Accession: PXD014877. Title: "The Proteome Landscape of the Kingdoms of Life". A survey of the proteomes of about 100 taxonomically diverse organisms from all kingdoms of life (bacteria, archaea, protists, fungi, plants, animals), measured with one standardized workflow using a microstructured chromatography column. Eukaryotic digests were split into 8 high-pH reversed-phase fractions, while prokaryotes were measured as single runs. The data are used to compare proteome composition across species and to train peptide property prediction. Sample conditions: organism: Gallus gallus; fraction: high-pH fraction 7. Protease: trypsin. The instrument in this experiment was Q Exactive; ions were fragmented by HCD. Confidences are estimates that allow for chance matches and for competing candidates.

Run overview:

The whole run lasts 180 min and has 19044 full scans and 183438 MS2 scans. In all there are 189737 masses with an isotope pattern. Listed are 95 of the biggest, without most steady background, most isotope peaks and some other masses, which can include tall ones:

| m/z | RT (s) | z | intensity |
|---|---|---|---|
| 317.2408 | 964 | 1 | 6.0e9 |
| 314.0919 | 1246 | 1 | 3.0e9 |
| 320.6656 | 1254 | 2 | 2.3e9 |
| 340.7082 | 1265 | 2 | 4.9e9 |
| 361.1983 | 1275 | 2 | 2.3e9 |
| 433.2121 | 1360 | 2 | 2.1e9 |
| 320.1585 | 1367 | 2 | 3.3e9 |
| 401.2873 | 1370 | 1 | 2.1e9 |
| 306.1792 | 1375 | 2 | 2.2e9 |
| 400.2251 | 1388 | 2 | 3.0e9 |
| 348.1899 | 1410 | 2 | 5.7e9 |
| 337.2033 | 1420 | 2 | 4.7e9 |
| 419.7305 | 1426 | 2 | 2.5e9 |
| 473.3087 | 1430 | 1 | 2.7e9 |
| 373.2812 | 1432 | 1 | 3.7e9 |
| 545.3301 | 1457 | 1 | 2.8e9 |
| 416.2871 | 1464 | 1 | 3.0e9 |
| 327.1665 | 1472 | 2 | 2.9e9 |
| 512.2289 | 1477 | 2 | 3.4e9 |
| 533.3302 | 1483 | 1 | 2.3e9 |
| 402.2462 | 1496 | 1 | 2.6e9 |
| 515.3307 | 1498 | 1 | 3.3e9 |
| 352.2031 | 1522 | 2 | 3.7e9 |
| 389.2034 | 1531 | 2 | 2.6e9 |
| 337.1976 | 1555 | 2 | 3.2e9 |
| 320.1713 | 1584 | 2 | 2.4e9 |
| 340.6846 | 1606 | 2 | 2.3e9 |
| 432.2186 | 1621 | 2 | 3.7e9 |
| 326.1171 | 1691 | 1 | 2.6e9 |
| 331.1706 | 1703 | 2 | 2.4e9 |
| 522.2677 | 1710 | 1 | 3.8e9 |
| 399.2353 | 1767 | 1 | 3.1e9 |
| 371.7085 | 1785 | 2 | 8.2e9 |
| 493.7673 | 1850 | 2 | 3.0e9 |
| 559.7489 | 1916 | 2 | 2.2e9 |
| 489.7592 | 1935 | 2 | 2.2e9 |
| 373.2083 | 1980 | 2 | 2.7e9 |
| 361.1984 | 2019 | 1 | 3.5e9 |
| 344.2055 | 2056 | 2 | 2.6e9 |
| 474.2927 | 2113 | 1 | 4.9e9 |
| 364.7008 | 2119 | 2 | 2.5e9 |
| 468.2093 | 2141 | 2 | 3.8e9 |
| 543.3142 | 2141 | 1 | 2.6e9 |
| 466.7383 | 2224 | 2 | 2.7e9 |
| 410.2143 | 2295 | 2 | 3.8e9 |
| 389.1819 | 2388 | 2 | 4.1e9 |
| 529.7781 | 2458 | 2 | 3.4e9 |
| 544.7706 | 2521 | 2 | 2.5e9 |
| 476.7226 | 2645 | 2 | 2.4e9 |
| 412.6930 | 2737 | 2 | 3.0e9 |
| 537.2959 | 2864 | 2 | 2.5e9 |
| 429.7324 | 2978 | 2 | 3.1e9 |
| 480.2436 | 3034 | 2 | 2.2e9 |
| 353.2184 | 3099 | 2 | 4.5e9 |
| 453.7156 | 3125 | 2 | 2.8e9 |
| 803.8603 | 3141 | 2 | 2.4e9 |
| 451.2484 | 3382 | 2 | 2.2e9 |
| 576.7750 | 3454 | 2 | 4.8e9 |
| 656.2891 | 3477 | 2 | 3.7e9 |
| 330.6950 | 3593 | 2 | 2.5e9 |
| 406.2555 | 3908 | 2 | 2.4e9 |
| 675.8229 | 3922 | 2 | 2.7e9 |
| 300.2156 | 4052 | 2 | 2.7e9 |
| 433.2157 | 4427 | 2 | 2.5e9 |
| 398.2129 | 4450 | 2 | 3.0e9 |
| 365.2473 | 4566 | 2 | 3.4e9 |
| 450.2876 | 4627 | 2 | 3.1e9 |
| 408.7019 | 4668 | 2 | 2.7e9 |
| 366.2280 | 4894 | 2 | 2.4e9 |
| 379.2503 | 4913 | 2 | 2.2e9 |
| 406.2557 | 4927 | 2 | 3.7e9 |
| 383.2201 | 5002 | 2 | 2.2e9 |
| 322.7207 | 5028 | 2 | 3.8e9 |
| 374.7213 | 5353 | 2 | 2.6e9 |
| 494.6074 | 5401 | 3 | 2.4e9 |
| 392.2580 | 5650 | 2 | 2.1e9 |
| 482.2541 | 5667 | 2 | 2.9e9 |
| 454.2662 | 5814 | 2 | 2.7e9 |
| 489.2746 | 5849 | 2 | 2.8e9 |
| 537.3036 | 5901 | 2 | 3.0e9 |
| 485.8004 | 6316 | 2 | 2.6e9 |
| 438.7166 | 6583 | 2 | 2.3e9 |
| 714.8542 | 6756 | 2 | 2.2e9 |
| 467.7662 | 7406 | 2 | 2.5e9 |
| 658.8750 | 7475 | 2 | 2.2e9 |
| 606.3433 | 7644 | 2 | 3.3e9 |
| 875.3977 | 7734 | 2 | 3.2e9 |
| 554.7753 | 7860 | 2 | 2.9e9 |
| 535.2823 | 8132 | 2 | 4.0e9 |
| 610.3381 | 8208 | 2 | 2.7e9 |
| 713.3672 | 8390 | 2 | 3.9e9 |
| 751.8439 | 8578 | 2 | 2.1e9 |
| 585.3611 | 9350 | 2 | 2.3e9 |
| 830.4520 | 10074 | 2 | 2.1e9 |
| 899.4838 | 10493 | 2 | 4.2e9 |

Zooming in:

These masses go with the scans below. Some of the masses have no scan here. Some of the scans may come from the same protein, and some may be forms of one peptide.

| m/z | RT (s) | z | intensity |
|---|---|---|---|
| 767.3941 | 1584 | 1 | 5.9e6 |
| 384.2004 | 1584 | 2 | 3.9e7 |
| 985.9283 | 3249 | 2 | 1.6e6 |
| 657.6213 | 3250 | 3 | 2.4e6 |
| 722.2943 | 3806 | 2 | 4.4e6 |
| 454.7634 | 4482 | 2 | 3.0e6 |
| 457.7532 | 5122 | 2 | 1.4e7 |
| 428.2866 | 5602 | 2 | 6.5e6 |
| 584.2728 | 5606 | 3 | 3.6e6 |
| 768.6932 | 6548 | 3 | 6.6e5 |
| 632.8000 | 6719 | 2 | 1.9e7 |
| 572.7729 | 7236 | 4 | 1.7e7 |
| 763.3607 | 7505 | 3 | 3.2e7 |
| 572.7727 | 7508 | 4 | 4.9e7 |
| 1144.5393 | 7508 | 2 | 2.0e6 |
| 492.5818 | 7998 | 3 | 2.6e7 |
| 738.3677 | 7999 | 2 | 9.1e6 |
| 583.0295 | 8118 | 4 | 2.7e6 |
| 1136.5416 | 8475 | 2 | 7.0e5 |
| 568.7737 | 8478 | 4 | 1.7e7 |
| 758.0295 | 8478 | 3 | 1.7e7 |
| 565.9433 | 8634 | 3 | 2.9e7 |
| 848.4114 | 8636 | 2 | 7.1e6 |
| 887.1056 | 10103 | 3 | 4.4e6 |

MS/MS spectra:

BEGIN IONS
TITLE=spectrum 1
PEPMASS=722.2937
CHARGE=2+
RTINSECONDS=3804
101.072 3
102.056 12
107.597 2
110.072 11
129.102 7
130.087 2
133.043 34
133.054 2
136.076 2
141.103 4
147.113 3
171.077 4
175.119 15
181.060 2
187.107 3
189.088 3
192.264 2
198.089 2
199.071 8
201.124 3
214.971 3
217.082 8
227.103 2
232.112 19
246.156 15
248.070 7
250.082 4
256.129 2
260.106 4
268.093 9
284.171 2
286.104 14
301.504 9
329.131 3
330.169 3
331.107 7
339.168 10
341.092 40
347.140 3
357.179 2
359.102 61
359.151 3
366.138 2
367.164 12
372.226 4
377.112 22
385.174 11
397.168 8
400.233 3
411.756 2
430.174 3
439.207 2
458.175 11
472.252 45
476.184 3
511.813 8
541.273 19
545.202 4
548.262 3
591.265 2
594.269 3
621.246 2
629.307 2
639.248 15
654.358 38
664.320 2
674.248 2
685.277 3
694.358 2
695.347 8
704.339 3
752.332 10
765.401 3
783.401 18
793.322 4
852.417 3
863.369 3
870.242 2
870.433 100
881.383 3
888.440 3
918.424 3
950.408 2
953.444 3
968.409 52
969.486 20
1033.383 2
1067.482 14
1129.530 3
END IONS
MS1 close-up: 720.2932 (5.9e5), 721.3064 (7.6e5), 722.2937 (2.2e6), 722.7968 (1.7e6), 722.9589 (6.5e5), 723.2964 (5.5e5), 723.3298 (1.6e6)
Match: ESC(+57.02)VSELS(+79.97)PEAR (very high)
Source protein: Transcription activation suppressor (FAM208A, A0A8V1A626)
Annotation:
102.056  a1+
133.043  immonium C(cam)
175.119  y1+
187.107  VS internal
189.088  a2+
199.071  b2-H2O+
217.082  b2+
227.103  PE internal
232.112  C(+57.02)V-CO internal
246.156  y2+
248.070  SC(+57.02) internal
260.106  C(+57.02)V internal
329.131  SC(+57.02)V-H2O internal
330.169  SEL internal
347.140  SC(+57.02)V internal
359.102  b3-H2O+
377.112  b3+
458.175  b4-H2O+
472.252  y4+
476.184  b4+
541.273  y5-H3PO4+
545.202  b5-H2O+
621.246  y5-H2O+
639.248  y5+
654.358  y6-H3PO4+
674.248  b6-H2O+
752.332  y6+
783.401  y7-H3PO4+
863.369  y7-H2O+
870.433  y8-H3PO4+
881.383  y7+
950.408  y8-H2O+
968.409  y8+
1067.482  y9+
1129.530  y10-H3PO4+

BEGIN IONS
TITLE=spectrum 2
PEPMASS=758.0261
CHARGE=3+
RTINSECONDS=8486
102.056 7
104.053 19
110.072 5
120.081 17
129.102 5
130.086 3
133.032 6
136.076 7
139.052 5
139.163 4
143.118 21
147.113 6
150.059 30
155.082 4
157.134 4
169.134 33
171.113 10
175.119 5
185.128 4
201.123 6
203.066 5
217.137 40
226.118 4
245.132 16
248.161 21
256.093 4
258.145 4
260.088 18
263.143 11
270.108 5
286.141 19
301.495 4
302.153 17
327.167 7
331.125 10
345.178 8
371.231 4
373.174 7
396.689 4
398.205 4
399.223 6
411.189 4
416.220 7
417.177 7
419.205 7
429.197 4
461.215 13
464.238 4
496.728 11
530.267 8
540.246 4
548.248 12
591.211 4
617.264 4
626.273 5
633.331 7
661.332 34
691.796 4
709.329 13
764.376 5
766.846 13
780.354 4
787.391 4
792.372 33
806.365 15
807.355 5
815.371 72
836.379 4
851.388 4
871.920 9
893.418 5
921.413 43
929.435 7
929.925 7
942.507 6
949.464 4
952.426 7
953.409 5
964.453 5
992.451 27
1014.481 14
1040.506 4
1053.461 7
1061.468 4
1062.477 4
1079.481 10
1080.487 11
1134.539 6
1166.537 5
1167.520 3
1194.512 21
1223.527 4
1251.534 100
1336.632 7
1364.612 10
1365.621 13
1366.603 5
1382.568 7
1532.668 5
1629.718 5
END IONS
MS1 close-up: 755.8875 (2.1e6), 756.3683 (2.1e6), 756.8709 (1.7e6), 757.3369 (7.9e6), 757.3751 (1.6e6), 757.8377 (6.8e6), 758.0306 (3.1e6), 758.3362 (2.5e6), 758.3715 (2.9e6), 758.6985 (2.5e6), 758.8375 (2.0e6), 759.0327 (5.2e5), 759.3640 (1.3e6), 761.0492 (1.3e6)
Match: IMGLDLPDGGHLTHGYM(+15.99)SDVK (very high)
Source protein: Serine hydroxymethyltransferase, mitochondrial (SHMT2, P34897, Homo sapiens)
Annotation:
104.053  immonium M
110.072  immonium H
129.102  y1-H2O+
130.086  y1-NH3+
136.076  immonium Y
147.113  y1+
217.137  a2+
245.132  b2+
270.108  PDG internal
286.141  GLD internal
302.153  b3+
399.223  GLDL internal
530.267  b5+
709.329  y13++
766.846  y14++
806.365  y15-H2O++
815.371  y7+
871.920  y16++
929.435  y17++
952.426  y8+
1014.481  y19++
1053.461  y9+
1166.537  y10+
1532.668  y14+
1629.718  y15+

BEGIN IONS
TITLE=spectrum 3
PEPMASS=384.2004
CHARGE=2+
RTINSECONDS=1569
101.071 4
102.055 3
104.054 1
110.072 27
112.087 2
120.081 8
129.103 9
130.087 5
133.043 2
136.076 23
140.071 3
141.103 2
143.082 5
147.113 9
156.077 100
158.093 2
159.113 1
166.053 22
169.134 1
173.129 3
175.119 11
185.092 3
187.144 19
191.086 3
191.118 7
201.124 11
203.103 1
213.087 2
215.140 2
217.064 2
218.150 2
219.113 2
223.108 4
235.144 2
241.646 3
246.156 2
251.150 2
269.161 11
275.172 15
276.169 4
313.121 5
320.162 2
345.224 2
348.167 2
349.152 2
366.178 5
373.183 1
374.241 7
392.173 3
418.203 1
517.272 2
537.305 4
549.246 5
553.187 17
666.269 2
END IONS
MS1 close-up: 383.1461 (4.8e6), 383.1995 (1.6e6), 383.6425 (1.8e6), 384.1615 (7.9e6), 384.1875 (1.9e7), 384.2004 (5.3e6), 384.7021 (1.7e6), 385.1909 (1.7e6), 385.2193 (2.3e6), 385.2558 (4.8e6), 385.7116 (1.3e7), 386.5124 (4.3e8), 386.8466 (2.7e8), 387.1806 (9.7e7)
Match: ETYVGAK (very high)
Source protein: Transcription activation suppressor (FAM208A, A0A8V1A626)
Annotation:
102.055  a1+
129.103  y1-H2O+
130.087  y1-NH3+
136.076  immonium Y
147.113  y1+
201.124  y2-NH3+
203.103  a2+
213.087  b2-H2O+
218.150  y2+
275.172  y3+
320.162  YVG internal
374.241  y4+
537.305  y5+

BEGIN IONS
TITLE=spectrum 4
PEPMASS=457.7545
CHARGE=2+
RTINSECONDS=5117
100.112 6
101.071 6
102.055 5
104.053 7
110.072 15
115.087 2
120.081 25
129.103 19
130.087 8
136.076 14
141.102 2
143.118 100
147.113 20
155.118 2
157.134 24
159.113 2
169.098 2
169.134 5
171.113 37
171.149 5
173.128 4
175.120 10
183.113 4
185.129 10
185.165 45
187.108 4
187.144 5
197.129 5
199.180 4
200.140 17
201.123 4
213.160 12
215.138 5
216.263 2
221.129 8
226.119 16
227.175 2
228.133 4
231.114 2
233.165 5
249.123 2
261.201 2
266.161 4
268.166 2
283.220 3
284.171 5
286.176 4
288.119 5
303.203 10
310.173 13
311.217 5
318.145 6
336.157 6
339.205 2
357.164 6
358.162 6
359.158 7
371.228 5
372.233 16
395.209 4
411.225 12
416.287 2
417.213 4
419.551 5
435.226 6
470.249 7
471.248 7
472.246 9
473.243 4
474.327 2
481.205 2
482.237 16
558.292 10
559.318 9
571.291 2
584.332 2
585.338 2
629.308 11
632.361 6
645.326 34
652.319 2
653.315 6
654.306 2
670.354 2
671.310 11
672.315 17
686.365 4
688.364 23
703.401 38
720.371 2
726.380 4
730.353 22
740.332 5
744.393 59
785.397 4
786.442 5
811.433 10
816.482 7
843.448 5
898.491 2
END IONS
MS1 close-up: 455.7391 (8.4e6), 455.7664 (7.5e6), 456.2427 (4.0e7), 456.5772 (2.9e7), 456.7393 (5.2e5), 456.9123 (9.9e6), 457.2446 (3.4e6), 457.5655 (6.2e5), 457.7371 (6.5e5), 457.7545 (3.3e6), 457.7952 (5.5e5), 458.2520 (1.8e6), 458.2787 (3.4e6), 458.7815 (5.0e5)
Match: AVVSFTYK (very high)
Source protein: Transcription activation suppressor (FAM208A, A0A8V1A626)
Annotation:
120.081  immonium F
129.103  y1-H2O+
130.087  y1-NH3+
136.076  immonium Y
143.118  a2+
147.113  y1+
171.113  b2+
268.166  VVS-H2O internal
286.176  VVS internal
310.173  y2+
318.145  SFT-H2O internal
336.157  SFT internal
339.205  b4-H2O+
411.225  y3+
435.226  VSFT internal
558.292  y4+
645.326  y5+
726.380  y6-H2O+
744.393  y6+

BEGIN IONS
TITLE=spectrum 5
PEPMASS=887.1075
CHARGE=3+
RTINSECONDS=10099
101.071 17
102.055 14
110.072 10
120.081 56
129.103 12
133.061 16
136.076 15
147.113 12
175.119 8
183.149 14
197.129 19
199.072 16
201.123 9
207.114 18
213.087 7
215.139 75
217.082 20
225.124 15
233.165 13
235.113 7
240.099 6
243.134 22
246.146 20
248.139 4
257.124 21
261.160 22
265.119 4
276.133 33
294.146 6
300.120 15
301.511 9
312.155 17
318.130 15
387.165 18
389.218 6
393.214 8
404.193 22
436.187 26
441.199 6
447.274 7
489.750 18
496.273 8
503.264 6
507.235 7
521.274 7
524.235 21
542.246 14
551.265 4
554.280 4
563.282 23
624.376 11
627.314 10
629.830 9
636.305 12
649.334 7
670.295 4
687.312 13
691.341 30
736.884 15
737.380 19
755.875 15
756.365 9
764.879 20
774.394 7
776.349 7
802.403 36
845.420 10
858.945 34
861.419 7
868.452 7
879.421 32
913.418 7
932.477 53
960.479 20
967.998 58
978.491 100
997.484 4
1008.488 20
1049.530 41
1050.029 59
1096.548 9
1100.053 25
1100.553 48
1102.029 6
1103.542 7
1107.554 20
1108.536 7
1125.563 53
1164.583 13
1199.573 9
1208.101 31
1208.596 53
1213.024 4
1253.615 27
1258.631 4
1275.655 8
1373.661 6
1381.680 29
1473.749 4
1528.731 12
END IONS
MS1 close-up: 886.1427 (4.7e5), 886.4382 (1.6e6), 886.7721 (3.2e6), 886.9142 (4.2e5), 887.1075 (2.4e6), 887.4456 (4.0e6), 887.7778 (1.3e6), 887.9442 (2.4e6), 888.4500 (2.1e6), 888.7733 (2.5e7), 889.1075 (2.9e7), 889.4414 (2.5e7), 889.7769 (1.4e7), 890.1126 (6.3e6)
Match: ELSETYAFLMVDRPQIQSIC(+57.02)EK selected as M+2 (very high)
Source protein: Transcription activation suppressor (FAM208A, A0A8V1A626)
Annotation:
101.071  immonium Q
102.055  a1+
120.081  immonium F
129.103  y1-H2O+
136.076  immonium Y
147.113  y1+
215.139  a2+
225.124  b2-H2O+
243.134  b2+
300.120  SET-H2O internal
312.155  b3-H2O+
318.130  SET internal
436.187  y3+
441.199  b4-H2O+
503.264  y8++
542.246  b5-H2O+
629.830  y10++
636.305  y5+
736.884  y12++
737.380  y12++ iso1
776.349  b7-H2O+
802.403  y13++
858.945  y14++
932.477  y15++
967.998  y16++
1049.530  y17++
1050.029  y17++ iso1
1100.053  y18++
1100.553  y18++ iso1
1164.583  y19++
1199.573  y20-NH3++
1208.101  y20++
1208.596  y20++ iso1

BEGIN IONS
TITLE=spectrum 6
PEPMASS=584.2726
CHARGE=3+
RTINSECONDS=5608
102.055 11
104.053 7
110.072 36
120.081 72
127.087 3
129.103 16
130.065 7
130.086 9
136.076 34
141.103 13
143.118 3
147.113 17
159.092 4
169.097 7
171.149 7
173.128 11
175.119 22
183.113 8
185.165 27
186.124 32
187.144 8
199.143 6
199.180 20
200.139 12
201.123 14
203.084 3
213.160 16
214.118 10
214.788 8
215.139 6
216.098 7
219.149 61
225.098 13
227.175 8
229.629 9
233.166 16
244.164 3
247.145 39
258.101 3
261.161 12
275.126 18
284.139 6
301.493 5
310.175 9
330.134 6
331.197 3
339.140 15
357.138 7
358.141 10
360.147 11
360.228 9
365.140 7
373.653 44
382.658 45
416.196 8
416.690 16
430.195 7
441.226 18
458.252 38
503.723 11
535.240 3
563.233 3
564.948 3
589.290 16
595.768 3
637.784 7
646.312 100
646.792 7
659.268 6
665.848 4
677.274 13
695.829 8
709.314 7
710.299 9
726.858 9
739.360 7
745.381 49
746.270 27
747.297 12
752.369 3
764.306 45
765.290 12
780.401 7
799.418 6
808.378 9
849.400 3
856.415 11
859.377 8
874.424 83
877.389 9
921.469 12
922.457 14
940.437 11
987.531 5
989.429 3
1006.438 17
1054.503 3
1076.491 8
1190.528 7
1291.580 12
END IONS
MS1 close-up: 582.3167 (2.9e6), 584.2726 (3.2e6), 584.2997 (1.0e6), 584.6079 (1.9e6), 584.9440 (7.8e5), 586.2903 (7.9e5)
Match: HHSNSNSIEVGMPWR (very high)
Source protein: Transcription activation suppressor (FAM208A, A0A8V1A626)
Annotation:
102.055  immonium E
104.053  immonium M
110.072  immonium H
159.092  immonium W
173.128  SI-CO internal
175.119  y1+
183.113  SI-H2O internal
201.123  SI internal
225.098  HS internal
229.629  y3++
275.126  b2+
284.139  PW internal
330.134  b6-H2O++
339.140  b6++
373.653  b7-H2O++
382.658  b7++
430.195  b8-H2O++
441.226  y3-NH3+
458.252  y3+
503.723  b9++
535.240  a5+
563.233  b5+
589.290  y4+
646.312  y5+
659.268  b6-H2O+
677.274  b6+
745.381  y6+
764.306  b7+
849.400  a8+
856.415  y7-H2O+
859.377  b8-H2O+
874.424  y7+
877.389  b8+
1006.438  b9+

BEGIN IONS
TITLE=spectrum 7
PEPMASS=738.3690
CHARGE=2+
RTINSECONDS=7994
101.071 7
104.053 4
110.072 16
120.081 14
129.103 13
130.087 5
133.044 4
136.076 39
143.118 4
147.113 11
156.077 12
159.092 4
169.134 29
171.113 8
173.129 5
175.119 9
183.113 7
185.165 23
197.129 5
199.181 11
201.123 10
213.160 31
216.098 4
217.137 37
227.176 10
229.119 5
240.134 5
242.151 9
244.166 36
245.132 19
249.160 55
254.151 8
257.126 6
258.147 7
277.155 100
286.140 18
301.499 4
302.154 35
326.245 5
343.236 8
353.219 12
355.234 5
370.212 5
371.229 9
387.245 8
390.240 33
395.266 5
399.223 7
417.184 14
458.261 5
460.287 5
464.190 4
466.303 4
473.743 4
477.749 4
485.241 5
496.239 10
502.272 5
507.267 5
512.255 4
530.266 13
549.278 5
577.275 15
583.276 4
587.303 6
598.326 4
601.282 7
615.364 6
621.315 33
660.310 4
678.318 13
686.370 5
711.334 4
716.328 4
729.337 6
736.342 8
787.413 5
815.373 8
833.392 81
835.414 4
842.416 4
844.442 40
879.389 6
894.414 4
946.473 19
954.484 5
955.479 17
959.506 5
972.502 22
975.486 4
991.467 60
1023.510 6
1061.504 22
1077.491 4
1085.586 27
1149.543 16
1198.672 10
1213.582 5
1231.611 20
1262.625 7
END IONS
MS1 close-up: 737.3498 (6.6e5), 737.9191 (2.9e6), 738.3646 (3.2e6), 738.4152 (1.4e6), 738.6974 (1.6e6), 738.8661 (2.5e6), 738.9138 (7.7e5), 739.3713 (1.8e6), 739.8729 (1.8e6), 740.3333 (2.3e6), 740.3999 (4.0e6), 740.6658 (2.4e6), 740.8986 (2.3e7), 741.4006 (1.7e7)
Relative to scan 2, the neutral mass is about 796.33 Da lighter. Shared peaks include scan 2's b2+, b3+ and b5+. Shifted by that mass, divided by the ion's charge: that scan's y9+ to 257.126 (y2+ here), y10+ to 370.212 (y3+ here), y14+ to 736.342 (y7+ here), y15+ to 833.392 (y8+ here), y16++ to 473.743 (y9++ here).
Match: IMGLDLPDGGHLTH (very high)
Source protein: Serine hydroxymethyltransferase, mitochondrial (SHMT2, P34897, Homo sapiens) (or a close relative)
Annotation:
104.053  immonium M
110.072  immonium H
156.077  y1+
217.137  a2+
245.132  b2+
257.126  y2+
286.140  GLD internal
302.154  b3+
370.212  y3+
399.223  GLDL internal
417.184  MGLD internal
464.190  PDGGH internal
473.743  y9++
502.272  a5+
507.267  y4+
512.255  b5-H2O+
530.266  b5+
577.275  PDGGHL internal
621.315  y6+
736.342  y7+
833.392  y8+
946.473  y9+
1061.504  y10+
1231.611  y12+

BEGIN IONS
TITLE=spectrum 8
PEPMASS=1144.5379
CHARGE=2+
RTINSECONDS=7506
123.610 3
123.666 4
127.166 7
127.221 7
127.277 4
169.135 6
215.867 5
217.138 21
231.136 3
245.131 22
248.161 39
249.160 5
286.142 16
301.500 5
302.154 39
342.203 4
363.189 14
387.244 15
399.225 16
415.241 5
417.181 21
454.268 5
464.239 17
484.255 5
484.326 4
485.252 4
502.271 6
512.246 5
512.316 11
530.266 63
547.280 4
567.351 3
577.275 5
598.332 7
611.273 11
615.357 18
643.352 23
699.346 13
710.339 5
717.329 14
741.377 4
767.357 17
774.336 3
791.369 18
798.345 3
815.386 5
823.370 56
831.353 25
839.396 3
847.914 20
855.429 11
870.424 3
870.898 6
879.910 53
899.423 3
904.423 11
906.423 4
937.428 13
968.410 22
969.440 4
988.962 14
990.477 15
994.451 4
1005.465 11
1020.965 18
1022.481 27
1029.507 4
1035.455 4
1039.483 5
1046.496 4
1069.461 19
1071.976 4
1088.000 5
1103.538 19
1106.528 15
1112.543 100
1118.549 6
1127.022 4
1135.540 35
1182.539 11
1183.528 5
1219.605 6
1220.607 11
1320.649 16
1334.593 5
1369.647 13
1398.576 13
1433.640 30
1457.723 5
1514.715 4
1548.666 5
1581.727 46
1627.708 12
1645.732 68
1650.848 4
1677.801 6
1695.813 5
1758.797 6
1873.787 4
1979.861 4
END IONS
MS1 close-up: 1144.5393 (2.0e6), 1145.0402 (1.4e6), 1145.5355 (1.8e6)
Against scan 2, this peptide measures about 16.00 Da heavier. The peaks in common include that scan's b2+, b3+ and b5+. Moved by the same mass, divided by the ion's charge: that scan's y8+ to 968.410, y9+ to 1069.461, y10+ to 1182.539, y13++ to 717.329, y14+ to 1548.666.
Match: IMGLDLPDGGHLTHGYM(+31.99)SDVK (high)
Source protein: Serine hydroxymethyltransferase, mitochondrial (SHMT2, P34897, Homo sapiens)
Annotation:
217.138  a2+
245.131  b2+
286.142  GLD internal
302.154  b3+
342.203  LDL internal
387.244  a4+
399.225  GLDL internal
415.241  b4+
417.181  MGLD internal
502.271  a5+
512.246  b5-H2O+
530.266  b5+
577.275  PDGGHL internal
611.273  y5+
615.357  a6+
643.352  b6+
717.329  y13++
774.336  y6+
823.370  y15++
831.353  y7+
839.396  b16++
855.429  b8+
870.898  y16-H2O++
879.910  y16++
937.428  y17++
968.410  y8+
1022.481  y19++
1069.461  y9+
1088.000  y20++
1106.528  b11+
1135.540  p-H2O++
1182.539  y10+
1219.605  b12+
1320.649  b13+
1433.640  y13+
1457.723  b14+
1514.715  b15+
1548.666  y14+
1627.708  y15-H2O+
1645.732  y15+
1677.801  b16+
1758.797  y16+

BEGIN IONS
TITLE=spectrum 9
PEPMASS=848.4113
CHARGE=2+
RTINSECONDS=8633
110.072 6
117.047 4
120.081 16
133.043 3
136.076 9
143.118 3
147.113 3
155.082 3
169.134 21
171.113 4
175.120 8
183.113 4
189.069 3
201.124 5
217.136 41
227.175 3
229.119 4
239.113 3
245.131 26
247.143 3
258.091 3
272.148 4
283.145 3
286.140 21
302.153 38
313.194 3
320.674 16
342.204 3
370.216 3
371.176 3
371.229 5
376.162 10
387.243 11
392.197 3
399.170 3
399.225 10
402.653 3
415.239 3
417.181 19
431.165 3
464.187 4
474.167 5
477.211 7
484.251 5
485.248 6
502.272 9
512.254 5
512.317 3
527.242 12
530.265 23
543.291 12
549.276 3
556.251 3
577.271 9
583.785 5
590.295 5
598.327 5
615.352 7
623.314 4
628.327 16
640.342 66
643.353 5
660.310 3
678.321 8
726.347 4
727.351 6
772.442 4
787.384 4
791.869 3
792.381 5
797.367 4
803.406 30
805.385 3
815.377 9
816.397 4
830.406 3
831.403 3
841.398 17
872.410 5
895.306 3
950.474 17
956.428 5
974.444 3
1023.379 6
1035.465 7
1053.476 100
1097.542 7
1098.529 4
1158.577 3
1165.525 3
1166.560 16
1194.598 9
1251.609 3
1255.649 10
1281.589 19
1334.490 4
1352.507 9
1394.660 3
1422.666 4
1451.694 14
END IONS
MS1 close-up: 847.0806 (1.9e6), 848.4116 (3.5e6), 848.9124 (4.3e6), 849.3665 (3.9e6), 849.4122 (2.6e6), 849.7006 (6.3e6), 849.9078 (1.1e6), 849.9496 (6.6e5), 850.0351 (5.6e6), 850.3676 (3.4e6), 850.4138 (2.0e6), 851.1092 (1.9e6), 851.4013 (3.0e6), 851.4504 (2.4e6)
Against scan 7, the neutral mass is about 220.08 Da heavier. Recurring here: that scan's b2+, b3+ and b5+. Shifted by that mass: scan 7's y1+ to 376.162 (y3+ here), y2+ to 477.211 (y4+ here), y3+ to 590.295 (y5+ here), y4+ to 727.351 (y6+ here), y6+ to 841.398 (y8+ here).
Match: IMGLDLPDGGHLTHGY (very high)
Source protein: Serine hydroxymethyltransferase, mitochondrial (SHMT2, P34897, Homo sapiens)
Annotation:
110.072  immonium H
136.076  immonium Y
143.118  GL-CO internal
171.113  GL internal
189.069  MG internal
201.124  LD-CO internal
217.136  a2+
229.119  LD internal
239.113  TH internal
245.131  b2+
286.140  GLD internal
302.153  b3+
342.204  LDL internal
376.162  y3+
387.243  a4+
399.225  GLDL internal
415.239  b4+
417.181  MGLD internal
464.187  PDGGH internal
477.211  y4+
502.272  a5+
512.254  b5-H2O+
527.242  y10++
530.265  b5+
577.271  PDGGHL internal
583.785  y11++
590.295  y5+
615.352  a6+
643.353  b6+
726.347  y14++
727.351  y6+
791.869  y15++
841.398  y8+
956.428  y9+
1035.465  y10-H2O+
1053.476  y10+
1166.560  y11+
1281.589  y12+
1394.660  y13+
1451.694  y14+

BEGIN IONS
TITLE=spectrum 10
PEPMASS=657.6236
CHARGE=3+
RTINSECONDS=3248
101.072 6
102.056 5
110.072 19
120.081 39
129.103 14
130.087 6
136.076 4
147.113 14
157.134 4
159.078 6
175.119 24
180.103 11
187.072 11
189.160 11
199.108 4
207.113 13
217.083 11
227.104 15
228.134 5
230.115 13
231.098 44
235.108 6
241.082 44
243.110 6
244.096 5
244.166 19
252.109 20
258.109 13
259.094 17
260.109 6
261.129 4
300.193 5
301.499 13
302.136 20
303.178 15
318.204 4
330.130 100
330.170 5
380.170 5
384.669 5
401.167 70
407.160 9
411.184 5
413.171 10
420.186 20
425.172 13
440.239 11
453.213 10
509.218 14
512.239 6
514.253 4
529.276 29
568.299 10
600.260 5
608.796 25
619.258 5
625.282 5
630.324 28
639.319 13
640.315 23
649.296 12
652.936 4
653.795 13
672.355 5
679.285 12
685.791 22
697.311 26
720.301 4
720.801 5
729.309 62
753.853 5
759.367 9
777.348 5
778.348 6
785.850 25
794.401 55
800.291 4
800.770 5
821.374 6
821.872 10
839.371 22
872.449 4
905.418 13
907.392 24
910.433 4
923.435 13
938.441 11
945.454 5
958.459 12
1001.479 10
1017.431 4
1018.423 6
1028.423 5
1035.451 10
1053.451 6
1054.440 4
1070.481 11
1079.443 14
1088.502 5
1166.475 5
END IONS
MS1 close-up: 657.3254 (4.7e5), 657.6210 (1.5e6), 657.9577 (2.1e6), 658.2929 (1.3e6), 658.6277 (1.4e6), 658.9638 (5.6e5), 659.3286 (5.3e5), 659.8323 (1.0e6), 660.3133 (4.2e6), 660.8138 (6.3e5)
Match: (+42.01)-TDAAISGGGEM(+15.99)EPEQHQR (very high)
Source protein: Transcription activation suppressor (FAM208A, A0A8V1A626)
Annotation:
101.072  immonium Q
102.056  immonium E
110.072  immonium H
159.078  DA-CO internal
175.119  y1+
187.072  DA internal
199.108  EP-CO internal
227.104  EP internal
230.115  EQ-CO internal
231.098  a2+
241.082  b2-H2O+
258.109  EQ internal
259.094  b2+
302.136  a3+
303.178  y2+
330.130  b3+
401.167  b4+
440.239  y3+
453.213  y7-H2O++
514.253  b5+
568.299  y4+
600.260  y9++
653.795  y12-CH4SO++
685.791  y12++
697.311  b8-H2O+
720.301  y13-H2O++
720.801  y13-NH3++
729.309  y13++
753.853  y14-CH4SO++
777.348  y14-NH3++
785.850  y14++
794.401  y6+
821.374  y15++
821.872  y15++ iso1
905.418  y7-H2O+
923.435  y7+
1053.451  y8-NH3+
1070.481  y8+

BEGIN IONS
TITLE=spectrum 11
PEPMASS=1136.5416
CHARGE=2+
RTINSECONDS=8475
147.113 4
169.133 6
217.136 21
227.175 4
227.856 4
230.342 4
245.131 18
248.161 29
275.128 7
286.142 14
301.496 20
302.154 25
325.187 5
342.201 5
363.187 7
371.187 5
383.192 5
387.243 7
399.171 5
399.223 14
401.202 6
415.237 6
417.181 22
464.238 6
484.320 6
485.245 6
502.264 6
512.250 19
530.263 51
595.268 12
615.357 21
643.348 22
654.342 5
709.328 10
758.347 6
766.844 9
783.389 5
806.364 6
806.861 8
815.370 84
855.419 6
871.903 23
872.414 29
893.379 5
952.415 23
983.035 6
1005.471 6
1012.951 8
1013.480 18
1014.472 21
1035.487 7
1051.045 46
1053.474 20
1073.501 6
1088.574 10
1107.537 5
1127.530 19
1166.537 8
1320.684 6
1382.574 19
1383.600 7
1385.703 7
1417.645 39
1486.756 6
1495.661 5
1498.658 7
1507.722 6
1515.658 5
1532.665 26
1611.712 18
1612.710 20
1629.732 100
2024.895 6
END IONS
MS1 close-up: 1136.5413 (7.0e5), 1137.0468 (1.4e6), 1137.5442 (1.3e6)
The same neutral mass as scan 2, at another charge and at about the same time. Shared peaks include scan 2's y9+, y10+, y13++, y14+, y14++, y15+, y16++ and y19++.
Match: IMGLDLPDGGHLTHGYM(+15.99)SDVK (very high)
Source protein: Serine hydroxymethyltransferase, mitochondrial (SHMT2, P34897, Homo sapiens)
Annotation:
147.113  y1+
217.136  a2+
245.131  b2+
302.154  b3+
342.201  LDL internal
383.192  LPDG internal
387.243  a4+
399.223  GLDL internal
415.237  b4+
417.181  MGLD internal
512.250  b5-H2O+
530.263  b5+
595.268  y5+
643.348  b6+
709.328  y13++
758.347  y6+
766.844  y14++
806.364  y15-H2O++
806.861  y15-NH3++
815.370  y7+
855.419  b8+
871.903  y16++
952.415  y8+
1005.471  y19-H2O++
1014.472  y19++
1053.474  y9+
1127.530  p-H2O++
1166.537  y10+
1320.684  b13+
1417.645  y13+
1515.658  y14-NH3+
1532.665  y14+
1611.712  y15-H2O+
1612.710  y15-NH3+
1629.732  y15+

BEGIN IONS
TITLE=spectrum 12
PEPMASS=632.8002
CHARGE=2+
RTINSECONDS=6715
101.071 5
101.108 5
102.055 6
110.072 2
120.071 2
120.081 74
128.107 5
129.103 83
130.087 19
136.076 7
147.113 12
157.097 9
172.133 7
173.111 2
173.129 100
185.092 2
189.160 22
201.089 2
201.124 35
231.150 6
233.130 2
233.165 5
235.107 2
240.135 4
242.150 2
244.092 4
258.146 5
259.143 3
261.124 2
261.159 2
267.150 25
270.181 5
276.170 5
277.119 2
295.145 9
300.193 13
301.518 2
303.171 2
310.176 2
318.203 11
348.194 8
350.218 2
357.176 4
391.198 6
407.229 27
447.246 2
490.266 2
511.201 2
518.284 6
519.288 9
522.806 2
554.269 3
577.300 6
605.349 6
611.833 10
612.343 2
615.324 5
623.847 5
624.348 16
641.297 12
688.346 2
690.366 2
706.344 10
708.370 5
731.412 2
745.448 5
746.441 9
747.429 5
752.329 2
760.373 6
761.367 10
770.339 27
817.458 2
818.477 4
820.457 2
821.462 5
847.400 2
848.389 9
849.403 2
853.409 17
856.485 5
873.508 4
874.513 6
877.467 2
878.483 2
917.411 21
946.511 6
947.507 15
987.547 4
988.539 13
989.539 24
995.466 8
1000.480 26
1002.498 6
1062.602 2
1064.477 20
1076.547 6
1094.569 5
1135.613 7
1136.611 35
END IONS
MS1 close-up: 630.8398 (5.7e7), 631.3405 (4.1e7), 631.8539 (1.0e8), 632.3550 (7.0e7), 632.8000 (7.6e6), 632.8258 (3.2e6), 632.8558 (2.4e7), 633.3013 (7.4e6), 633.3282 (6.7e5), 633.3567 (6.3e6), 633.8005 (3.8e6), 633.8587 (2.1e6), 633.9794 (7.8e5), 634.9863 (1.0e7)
Match: SIFFESM(+15.99)PYK (very high)
Source protein: Serine hydroxymethyltransferase, mitochondrial (SHMT2, P34897, Homo sapiens) (or a close relative)
Annotation:
101.108  immonium K
102.055  immonium E
120.081  immonium F
129.103  y1-H2O+
130.087  y1-NH3+
136.076  immonium Y
147.113  y1+
173.129  a2+
201.124  b2+
310.176  y2+
348.194  b3+
407.229  y3+
490.266  y4-CH4SO+
554.269  y4+
577.300  y5-CH4SO+
641.297  y5+
706.344  y6-CH4SO+
752.329  y6-H2O+
770.339  y6+
853.409  y7-CH4SO+
917.411  y7+
1000.480  y8-CH4SO+
1064.477  y8+

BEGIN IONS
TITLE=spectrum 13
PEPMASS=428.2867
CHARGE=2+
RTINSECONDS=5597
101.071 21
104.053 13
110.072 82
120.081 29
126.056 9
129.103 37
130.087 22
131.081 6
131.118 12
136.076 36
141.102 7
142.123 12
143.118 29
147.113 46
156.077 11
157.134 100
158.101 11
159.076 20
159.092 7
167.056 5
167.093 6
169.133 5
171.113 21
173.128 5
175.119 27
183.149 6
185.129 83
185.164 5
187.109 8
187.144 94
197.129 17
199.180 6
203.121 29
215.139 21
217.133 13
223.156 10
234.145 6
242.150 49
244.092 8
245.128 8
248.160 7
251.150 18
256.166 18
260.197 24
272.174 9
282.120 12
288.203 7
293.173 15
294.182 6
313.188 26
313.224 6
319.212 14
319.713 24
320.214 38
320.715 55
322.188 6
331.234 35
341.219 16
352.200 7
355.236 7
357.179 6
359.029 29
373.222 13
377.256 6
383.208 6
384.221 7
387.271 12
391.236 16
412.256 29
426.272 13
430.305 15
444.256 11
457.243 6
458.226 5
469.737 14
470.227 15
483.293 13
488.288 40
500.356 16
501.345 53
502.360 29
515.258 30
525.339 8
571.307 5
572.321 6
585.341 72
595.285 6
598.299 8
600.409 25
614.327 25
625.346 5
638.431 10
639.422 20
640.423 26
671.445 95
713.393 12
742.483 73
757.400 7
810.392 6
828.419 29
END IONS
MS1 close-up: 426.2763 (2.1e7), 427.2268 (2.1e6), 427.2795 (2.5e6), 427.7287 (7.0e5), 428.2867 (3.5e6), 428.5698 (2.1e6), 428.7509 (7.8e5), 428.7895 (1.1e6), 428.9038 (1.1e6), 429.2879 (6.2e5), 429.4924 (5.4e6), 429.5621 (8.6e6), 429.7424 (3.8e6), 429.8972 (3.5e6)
Match: IAAVAVALK (very high)
Source protein: Serine hydroxymethyltransferase, mitochondrial (SHMT2, P34897, Homo sapiens)
Annotation:
129.103  y1-H2O+
130.087  y1-NH3+
147.113  y1+
157.134  a2+
185.129  b2+
242.150  AAV internal
256.166  b3+
260.197  y2+
313.188  AAVA internal
313.224  y3-H2O+
331.234  y3+
341.219  AVAV internal
355.236  b4+
426.272  b5+
430.305  y4+
501.345  y5+
525.339  b6+
600.409  y6+
671.445  y7+
742.483  y8+

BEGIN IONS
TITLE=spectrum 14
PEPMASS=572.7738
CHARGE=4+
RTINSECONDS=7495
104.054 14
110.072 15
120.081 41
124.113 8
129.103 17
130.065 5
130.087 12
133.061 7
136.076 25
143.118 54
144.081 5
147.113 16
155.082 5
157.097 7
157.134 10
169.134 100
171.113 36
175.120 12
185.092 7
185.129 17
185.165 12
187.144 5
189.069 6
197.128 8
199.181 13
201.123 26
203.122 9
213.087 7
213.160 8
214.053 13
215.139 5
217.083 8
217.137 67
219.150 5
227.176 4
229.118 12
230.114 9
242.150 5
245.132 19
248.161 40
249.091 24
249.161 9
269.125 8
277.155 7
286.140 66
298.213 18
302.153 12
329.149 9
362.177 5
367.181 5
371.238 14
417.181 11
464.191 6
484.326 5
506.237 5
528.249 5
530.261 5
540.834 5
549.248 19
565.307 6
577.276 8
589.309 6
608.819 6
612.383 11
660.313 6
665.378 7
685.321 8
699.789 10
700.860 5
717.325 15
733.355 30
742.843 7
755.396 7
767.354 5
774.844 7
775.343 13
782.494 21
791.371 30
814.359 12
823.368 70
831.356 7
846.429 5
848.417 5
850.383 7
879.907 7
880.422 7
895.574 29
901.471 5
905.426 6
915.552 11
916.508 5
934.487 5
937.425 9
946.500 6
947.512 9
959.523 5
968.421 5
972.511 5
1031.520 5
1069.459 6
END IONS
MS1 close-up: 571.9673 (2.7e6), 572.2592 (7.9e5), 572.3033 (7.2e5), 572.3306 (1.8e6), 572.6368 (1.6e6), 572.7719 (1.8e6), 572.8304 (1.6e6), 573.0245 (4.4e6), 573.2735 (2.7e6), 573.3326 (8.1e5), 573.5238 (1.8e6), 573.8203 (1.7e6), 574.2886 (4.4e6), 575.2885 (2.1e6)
The same neutral mass as scan 8, in a different charge state and at about the same time. The peaks in common include scan 8's b5+, y7+, y8+, y9+, y13++, y15++, y16++ and y17++.
Match: IMGLDLPDGGHLTHGYM(+31.99)SDVK (high)
Source protein: Serine hydroxymethyltransferase, mitochondrial (SHMT2, P34897, Homo sapiens)
Annotation:
104.054  immonium M
110.072  immonium H
129.103  y1-H2O+
130.087  y1-NH3+
136.076  immonium Y
147.113  y1+
217.137  a2+
245.132  b2+
286.140  GLD internal
302.153  b3+
417.181  MGLD internal
464.191  PDGGH internal
530.261  b5+
549.248  y15+++
577.276  PDGGHL internal
660.313  y11++
717.325  y13++
774.844  y14++
775.343  y14++ iso1
814.359  y15-H2O++
823.368  y15++
831.356  y7+
879.907  y16++
937.425  y17++
968.421  y8+
1069.459  y9+

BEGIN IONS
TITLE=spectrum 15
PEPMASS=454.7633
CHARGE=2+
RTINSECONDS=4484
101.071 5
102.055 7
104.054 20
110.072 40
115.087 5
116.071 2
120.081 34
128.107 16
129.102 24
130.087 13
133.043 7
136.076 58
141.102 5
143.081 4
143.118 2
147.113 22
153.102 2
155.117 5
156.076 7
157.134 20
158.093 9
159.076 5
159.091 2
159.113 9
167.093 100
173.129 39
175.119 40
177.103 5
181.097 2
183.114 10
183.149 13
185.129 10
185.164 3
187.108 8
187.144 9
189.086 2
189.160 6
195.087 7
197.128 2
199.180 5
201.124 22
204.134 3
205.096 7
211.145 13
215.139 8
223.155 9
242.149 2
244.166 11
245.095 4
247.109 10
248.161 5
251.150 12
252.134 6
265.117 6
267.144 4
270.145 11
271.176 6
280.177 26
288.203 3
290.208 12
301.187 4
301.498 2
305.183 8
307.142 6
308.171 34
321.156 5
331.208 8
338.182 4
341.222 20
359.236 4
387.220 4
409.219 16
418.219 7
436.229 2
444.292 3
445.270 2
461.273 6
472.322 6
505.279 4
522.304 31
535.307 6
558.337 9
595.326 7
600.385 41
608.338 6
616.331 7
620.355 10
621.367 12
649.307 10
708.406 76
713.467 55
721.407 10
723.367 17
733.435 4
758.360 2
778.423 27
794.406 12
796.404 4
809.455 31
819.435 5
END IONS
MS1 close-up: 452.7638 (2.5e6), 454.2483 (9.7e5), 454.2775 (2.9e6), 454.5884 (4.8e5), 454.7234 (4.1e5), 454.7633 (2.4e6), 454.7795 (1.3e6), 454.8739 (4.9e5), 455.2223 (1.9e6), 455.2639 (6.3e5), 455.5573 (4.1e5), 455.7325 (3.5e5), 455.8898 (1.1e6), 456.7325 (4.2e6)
Match: VTSVLAYR (very high)
Source protein: Transcription activation suppressor (FAM208A, A0A8V1A626)
Annotation:
136.076  immonium Y
158.093  y1-NH3+
173.129  a2+
175.119  y1+
183.114  b2-H2O+
201.124  b2+
270.145  b3-H2O+
321.156  y2-NH3+
338.182  y2+
387.220  b4+
409.219  y3+
505.279  y4-NH3+
522.304  y4+
621.367  y5+
708.406  y6+
809.455  y7+

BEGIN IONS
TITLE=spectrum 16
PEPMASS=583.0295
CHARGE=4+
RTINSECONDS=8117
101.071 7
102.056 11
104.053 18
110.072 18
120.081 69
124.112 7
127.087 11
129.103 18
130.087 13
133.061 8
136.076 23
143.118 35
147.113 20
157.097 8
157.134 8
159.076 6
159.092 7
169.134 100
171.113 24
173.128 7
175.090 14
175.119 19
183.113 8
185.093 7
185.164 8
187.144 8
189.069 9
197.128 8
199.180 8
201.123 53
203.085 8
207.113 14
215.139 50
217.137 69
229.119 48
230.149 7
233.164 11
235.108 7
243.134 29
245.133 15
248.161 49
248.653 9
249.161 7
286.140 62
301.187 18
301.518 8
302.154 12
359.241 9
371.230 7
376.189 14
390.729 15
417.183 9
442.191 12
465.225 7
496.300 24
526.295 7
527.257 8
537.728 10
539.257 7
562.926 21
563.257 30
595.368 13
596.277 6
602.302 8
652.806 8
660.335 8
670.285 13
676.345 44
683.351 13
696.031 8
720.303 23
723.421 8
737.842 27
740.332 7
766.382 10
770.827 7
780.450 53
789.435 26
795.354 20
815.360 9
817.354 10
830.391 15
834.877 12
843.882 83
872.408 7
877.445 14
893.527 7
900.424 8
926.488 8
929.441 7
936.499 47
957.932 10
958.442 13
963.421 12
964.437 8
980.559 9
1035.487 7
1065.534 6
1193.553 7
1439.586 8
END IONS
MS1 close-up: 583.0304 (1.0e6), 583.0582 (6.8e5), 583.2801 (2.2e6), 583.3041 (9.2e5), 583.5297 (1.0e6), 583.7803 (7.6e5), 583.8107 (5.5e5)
Match: IMGLDLPDGGHLTH(+57.02)GYM(+15.99)SDVK (very low); IMGLDLPDGGH(+57.02)LTHGYM(+15.99)SDVK (very low)
The fragments leave the site open.
Source protein: Serine hydroxymethyltransferase, mitochondrial (SHMT2, P34897, Homo sapiens), if the peptide is right
Annotation (first sequence):
104.053  immonium M
110.072  immonium H
129.103  y1-H2O+
130.087  y1-NH3+
136.076  immonium Y
147.113  y1+
217.137  a2+
245.133  b2+
286.140  GLD internal
302.154  b3+
417.183  MGLD internal
562.926  y15+++
563.257  y15+++ iso1
737.842  y13++
740.332  y6-H2O+
795.354  y14++
815.360  y7+
834.877  y15-H2O++
843.882  y15++
900.424  y16++
957.932  y17++
958.442  y17++ iso1

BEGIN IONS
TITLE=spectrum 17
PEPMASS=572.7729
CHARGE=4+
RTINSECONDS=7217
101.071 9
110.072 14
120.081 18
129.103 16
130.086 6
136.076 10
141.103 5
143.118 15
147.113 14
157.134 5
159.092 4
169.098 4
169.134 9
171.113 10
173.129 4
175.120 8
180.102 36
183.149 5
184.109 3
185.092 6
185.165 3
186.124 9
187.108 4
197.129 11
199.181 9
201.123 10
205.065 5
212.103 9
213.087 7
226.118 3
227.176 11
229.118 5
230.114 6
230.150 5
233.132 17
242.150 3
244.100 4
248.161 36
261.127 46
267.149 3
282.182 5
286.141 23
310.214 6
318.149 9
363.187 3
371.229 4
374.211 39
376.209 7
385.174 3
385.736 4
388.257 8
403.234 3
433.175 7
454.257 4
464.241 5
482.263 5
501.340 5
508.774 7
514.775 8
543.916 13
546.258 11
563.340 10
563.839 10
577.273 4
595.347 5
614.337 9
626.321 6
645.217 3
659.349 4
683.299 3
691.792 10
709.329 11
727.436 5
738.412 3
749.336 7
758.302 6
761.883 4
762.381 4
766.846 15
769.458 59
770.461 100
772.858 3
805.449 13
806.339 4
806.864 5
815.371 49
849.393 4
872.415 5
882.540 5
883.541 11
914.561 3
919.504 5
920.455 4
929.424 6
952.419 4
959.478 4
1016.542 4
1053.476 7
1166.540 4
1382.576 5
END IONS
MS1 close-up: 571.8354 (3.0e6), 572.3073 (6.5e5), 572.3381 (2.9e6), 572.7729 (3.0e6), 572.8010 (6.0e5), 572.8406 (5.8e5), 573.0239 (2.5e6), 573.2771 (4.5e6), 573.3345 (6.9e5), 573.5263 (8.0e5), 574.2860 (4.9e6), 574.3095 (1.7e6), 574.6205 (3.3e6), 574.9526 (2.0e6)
Against scan 11, this peptide measures about 15.99 Da heavier. The peaks in common include that scan's y1+, y7+, y8+, y9+, y10+, y13++ and y14++. Moved by the same mass: that scan's b2+ to 261.127, b3+ to 318.149, b5+ to 546.258, b6+ to 659.349.
Match: IM(+15.99)GLDLPDGGHLTHGYM(+15.99)SDVK (very high)
Source protein: Serine hydroxymethyltransferase, mitochondrial (SHMT2, P34897, Homo sapiens)
Annotation:
110.072  immonium H
129.103  y1-H2O+
130.086  y1-NH3+
136.076  immonium Y
147.113  y1+
197.129  b2-CH4SO+
233.132  a2+
261.127  b2+
286.141  GLD internal
318.149  b3+
433.175  M(+15.99)GLD internal
482.263  b5-CH4SO+
543.916  y15+++
546.258  b5+
577.273  y5-H2O+
595.347  b6-CH4SO+
659.349  b6+
709.329  y13++
766.846  y14++
806.864  y15-NH3++
815.371  y7+
929.424  y17++
952.419  y8+
1053.476  y9+
1166.540  y10+

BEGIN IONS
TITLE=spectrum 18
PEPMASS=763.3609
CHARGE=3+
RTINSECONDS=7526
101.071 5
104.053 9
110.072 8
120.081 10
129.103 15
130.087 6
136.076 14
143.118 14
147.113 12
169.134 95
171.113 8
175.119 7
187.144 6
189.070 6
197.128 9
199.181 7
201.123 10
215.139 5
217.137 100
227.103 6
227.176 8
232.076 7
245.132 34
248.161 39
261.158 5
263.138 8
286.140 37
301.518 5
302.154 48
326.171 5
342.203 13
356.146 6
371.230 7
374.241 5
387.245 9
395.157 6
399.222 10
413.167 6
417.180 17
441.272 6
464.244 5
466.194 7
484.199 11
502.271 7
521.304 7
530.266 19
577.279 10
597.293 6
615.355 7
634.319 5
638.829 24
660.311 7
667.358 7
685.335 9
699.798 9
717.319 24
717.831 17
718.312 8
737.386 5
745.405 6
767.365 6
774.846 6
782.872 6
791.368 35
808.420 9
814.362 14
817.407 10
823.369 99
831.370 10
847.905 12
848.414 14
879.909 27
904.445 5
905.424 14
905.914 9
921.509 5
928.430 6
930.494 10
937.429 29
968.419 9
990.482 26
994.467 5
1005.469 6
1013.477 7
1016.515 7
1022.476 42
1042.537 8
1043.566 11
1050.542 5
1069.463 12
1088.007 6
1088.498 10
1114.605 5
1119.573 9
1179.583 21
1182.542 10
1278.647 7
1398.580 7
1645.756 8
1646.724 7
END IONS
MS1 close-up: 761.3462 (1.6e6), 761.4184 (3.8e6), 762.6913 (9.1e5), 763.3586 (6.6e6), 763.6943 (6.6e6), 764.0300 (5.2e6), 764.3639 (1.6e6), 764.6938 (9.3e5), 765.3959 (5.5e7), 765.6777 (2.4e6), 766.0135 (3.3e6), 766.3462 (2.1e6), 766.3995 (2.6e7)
The same neutral mass as scan 8, at another charge and at about the same time. Recurring here: scan 8's y10+, y13++, y15+, y15++, y16++, y17++, y19++ and y20++.
Match: IMGLDLPDGGHLTHGYM(+31.99)SDVK (high)
Source protein: Serine hydroxymethyltransferase, mitochondrial (SHMT2, P34897, Homo sapiens)
Annotation:
104.053  immonium M
110.072  immonium H
129.103  y1-H2O+
130.087  y1-NH3+
136.076  immonium Y
143.118  GL-CO internal
147.113  y1+
171.113  GL internal
187.144  LT-CO internal
189.070  MG internal
197.128  LT-H2O internal
215.139  LT internal
217.137  a2+
245.132  b2+
286.140  GLD internal
302.154  b3+
326.171  DLP internal
342.203  LDL internal
399.222  GLDL internal
417.180  MGLD internal
502.271  a5+
530.266  b5+
577.279  PDGGHL internal
660.311  y11++
717.319  y13++
774.846  y14++
814.362  y15-H2O++
823.369  y15++
831.370  y7+
879.909  y16++
928.430  y17-H2O++
937.429  y17++
968.419  y8+
1013.477  y19-H2O++
1022.476  y19++
1069.463  y9+
1088.007  y20++
1182.542  y10+
1645.756  y15+

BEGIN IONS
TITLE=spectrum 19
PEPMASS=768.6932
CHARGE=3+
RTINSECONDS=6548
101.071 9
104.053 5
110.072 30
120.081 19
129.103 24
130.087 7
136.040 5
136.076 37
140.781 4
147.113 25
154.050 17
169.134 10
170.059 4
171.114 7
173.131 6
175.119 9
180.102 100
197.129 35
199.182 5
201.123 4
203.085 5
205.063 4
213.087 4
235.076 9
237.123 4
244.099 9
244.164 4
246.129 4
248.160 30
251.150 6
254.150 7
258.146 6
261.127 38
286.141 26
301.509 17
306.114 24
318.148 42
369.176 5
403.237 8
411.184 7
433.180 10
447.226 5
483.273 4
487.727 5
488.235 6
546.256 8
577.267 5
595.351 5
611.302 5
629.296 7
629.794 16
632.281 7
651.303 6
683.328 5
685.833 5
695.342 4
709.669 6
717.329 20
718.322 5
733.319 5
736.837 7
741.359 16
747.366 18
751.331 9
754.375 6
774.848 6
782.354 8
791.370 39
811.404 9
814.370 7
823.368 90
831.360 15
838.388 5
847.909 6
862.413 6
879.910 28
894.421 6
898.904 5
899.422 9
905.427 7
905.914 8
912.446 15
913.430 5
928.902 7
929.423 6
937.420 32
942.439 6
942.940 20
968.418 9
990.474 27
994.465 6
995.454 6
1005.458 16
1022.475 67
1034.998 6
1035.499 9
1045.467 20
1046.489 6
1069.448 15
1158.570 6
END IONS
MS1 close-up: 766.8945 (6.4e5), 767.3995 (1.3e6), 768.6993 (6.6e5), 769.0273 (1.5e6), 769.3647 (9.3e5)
Compared with scan 14, this peptide measures about 15.99 Da heavier. Recurring here: scan 14's y7+, y8+, y9+, y13++, y14++, y15++, y16++ and y17++. Shifted by that mass: that scan's b2+ to 261.127, b3+ to 318.148, b5+ to 546.256.
Match: IM(+15.99)GLDLPDGGHLTHGYM(+31.99)SDVK (high)
Source protein: Serine hydroxymethyltransferase, mitochondrial (SHMT2, P34897, Homo sapiens)
Annotation:
104.053  immonium M
110.072  immonium H
129.103  y1-H2O+
130.087  y1-NH3+
136.076  immonium Y
147.113  y1+
197.129  b2-CH4SO+
254.150  b3-CH4SO+
261.127  b2+
286.141  GLD internal
318.148  b3+
546.256  b5+
651.303  y11-H2O++
717.329  y13++
774.848  y14++
814.370  y15-H2O++
823.368  y15++
831.360  y7+
838.388  b16-H2O++
879.910  y16++
937.420  y17++
968.418  y8+
1022.475  y19++
1069.448  y9+

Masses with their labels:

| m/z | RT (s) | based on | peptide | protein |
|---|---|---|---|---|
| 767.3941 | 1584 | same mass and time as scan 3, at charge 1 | ETYVGAK | FAM208A |
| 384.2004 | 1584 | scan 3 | ETYVGAK | FAM208A |
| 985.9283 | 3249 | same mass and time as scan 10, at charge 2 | (+42.01)-TDAAISGGGEM(+15.99)EPEQHQR | FAM208A |
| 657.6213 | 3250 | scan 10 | (+42.01)-TDAAISGGGEM(+15.99)EPEQHQR | FAM208A |
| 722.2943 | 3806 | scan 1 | ESC(+57.02)VSELS(+79.97)PEAR | FAM208A |
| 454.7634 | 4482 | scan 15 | VTSVLAYR | FAM208A |
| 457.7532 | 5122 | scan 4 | AVVSFTYK | FAM208A |
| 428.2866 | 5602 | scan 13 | IAAVAVALK | SHMT2 |
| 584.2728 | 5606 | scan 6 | HHSNSNSIEVGMPWR | FAM208A |
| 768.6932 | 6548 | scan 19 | IM(+15.99)GLDLPDGGHLTHGYM(+31.99)SDVK | SHMT2 |
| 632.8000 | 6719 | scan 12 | SIFFESM(+15.99)PYK | SHMT2 (or a close relative) |
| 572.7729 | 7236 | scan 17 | IM(+15.99)GLDLPDGGHLTHGYM(+15.99)SDVK | SHMT2 |
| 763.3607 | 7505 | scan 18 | IMGLDLPDGGHLTHGYM(+31.99)SDVK | SHMT2 |
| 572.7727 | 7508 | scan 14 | IMGLDLPDGGHLTHGYM(+31.99)SDVK | SHMT2 |
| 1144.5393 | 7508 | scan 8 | IMGLDLPDGGHLTHGYM(+31.99)SDVK | SHMT2 |
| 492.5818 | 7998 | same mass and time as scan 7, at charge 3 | IMGLDLPDGGHLTH | SHMT2 (or a close relative) |
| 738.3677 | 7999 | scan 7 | IMGLDLPDGGHLTH | SHMT2 (or a close relative) |
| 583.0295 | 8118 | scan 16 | IMGLDLPDGGHLTH(+57.02)GYM(+15.99)SDVK (only a guess) | SHMT2, if the peptide is right |
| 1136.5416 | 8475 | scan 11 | IMGLDLPDGGHLTHGYM(+15.99)SDVK | SHMT2 |
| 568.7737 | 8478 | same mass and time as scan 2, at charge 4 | IMGLDLPDGGHLTHGYM(+15.99)SDVK | SHMT2 |
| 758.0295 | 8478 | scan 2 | IMGLDLPDGGHLTHGYM(+15.99)SDVK | SHMT2 |
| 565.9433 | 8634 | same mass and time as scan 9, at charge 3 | IMGLDLPDGGHLTHGY | SHMT2 |
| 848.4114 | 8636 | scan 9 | IMGLDLPDGGHLTHGY | SHMT2 |
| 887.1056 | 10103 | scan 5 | ELSETYAFLMVDRPQIQSIC(+57.02)EK selected as M+2 | FAM208A |

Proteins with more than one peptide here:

- Scans 1, 3, 4, 5, 6, 10 and 15: 7 peptides of Transcription activation suppressor (FAM208A, A0A8V1A626). These scans cover residues 2-19, 188-209, 297-304, 332-339, 426-432, 931-945 and 1579-1590 of its 1709 residues.
- Scans 2, 7, 8, 9, 11, 12, 13, 14, 17, 18 and 19: 5 peptides of Serine hydroxymethyltransferase, mitochondrial (SHMT2, P34897, Homo sapiens). These scans cover residues 161-181, 187-196 and 332-340 of its 504 residues. 2 of the peptides could also come from a close relative. Scan 16 may belong here too.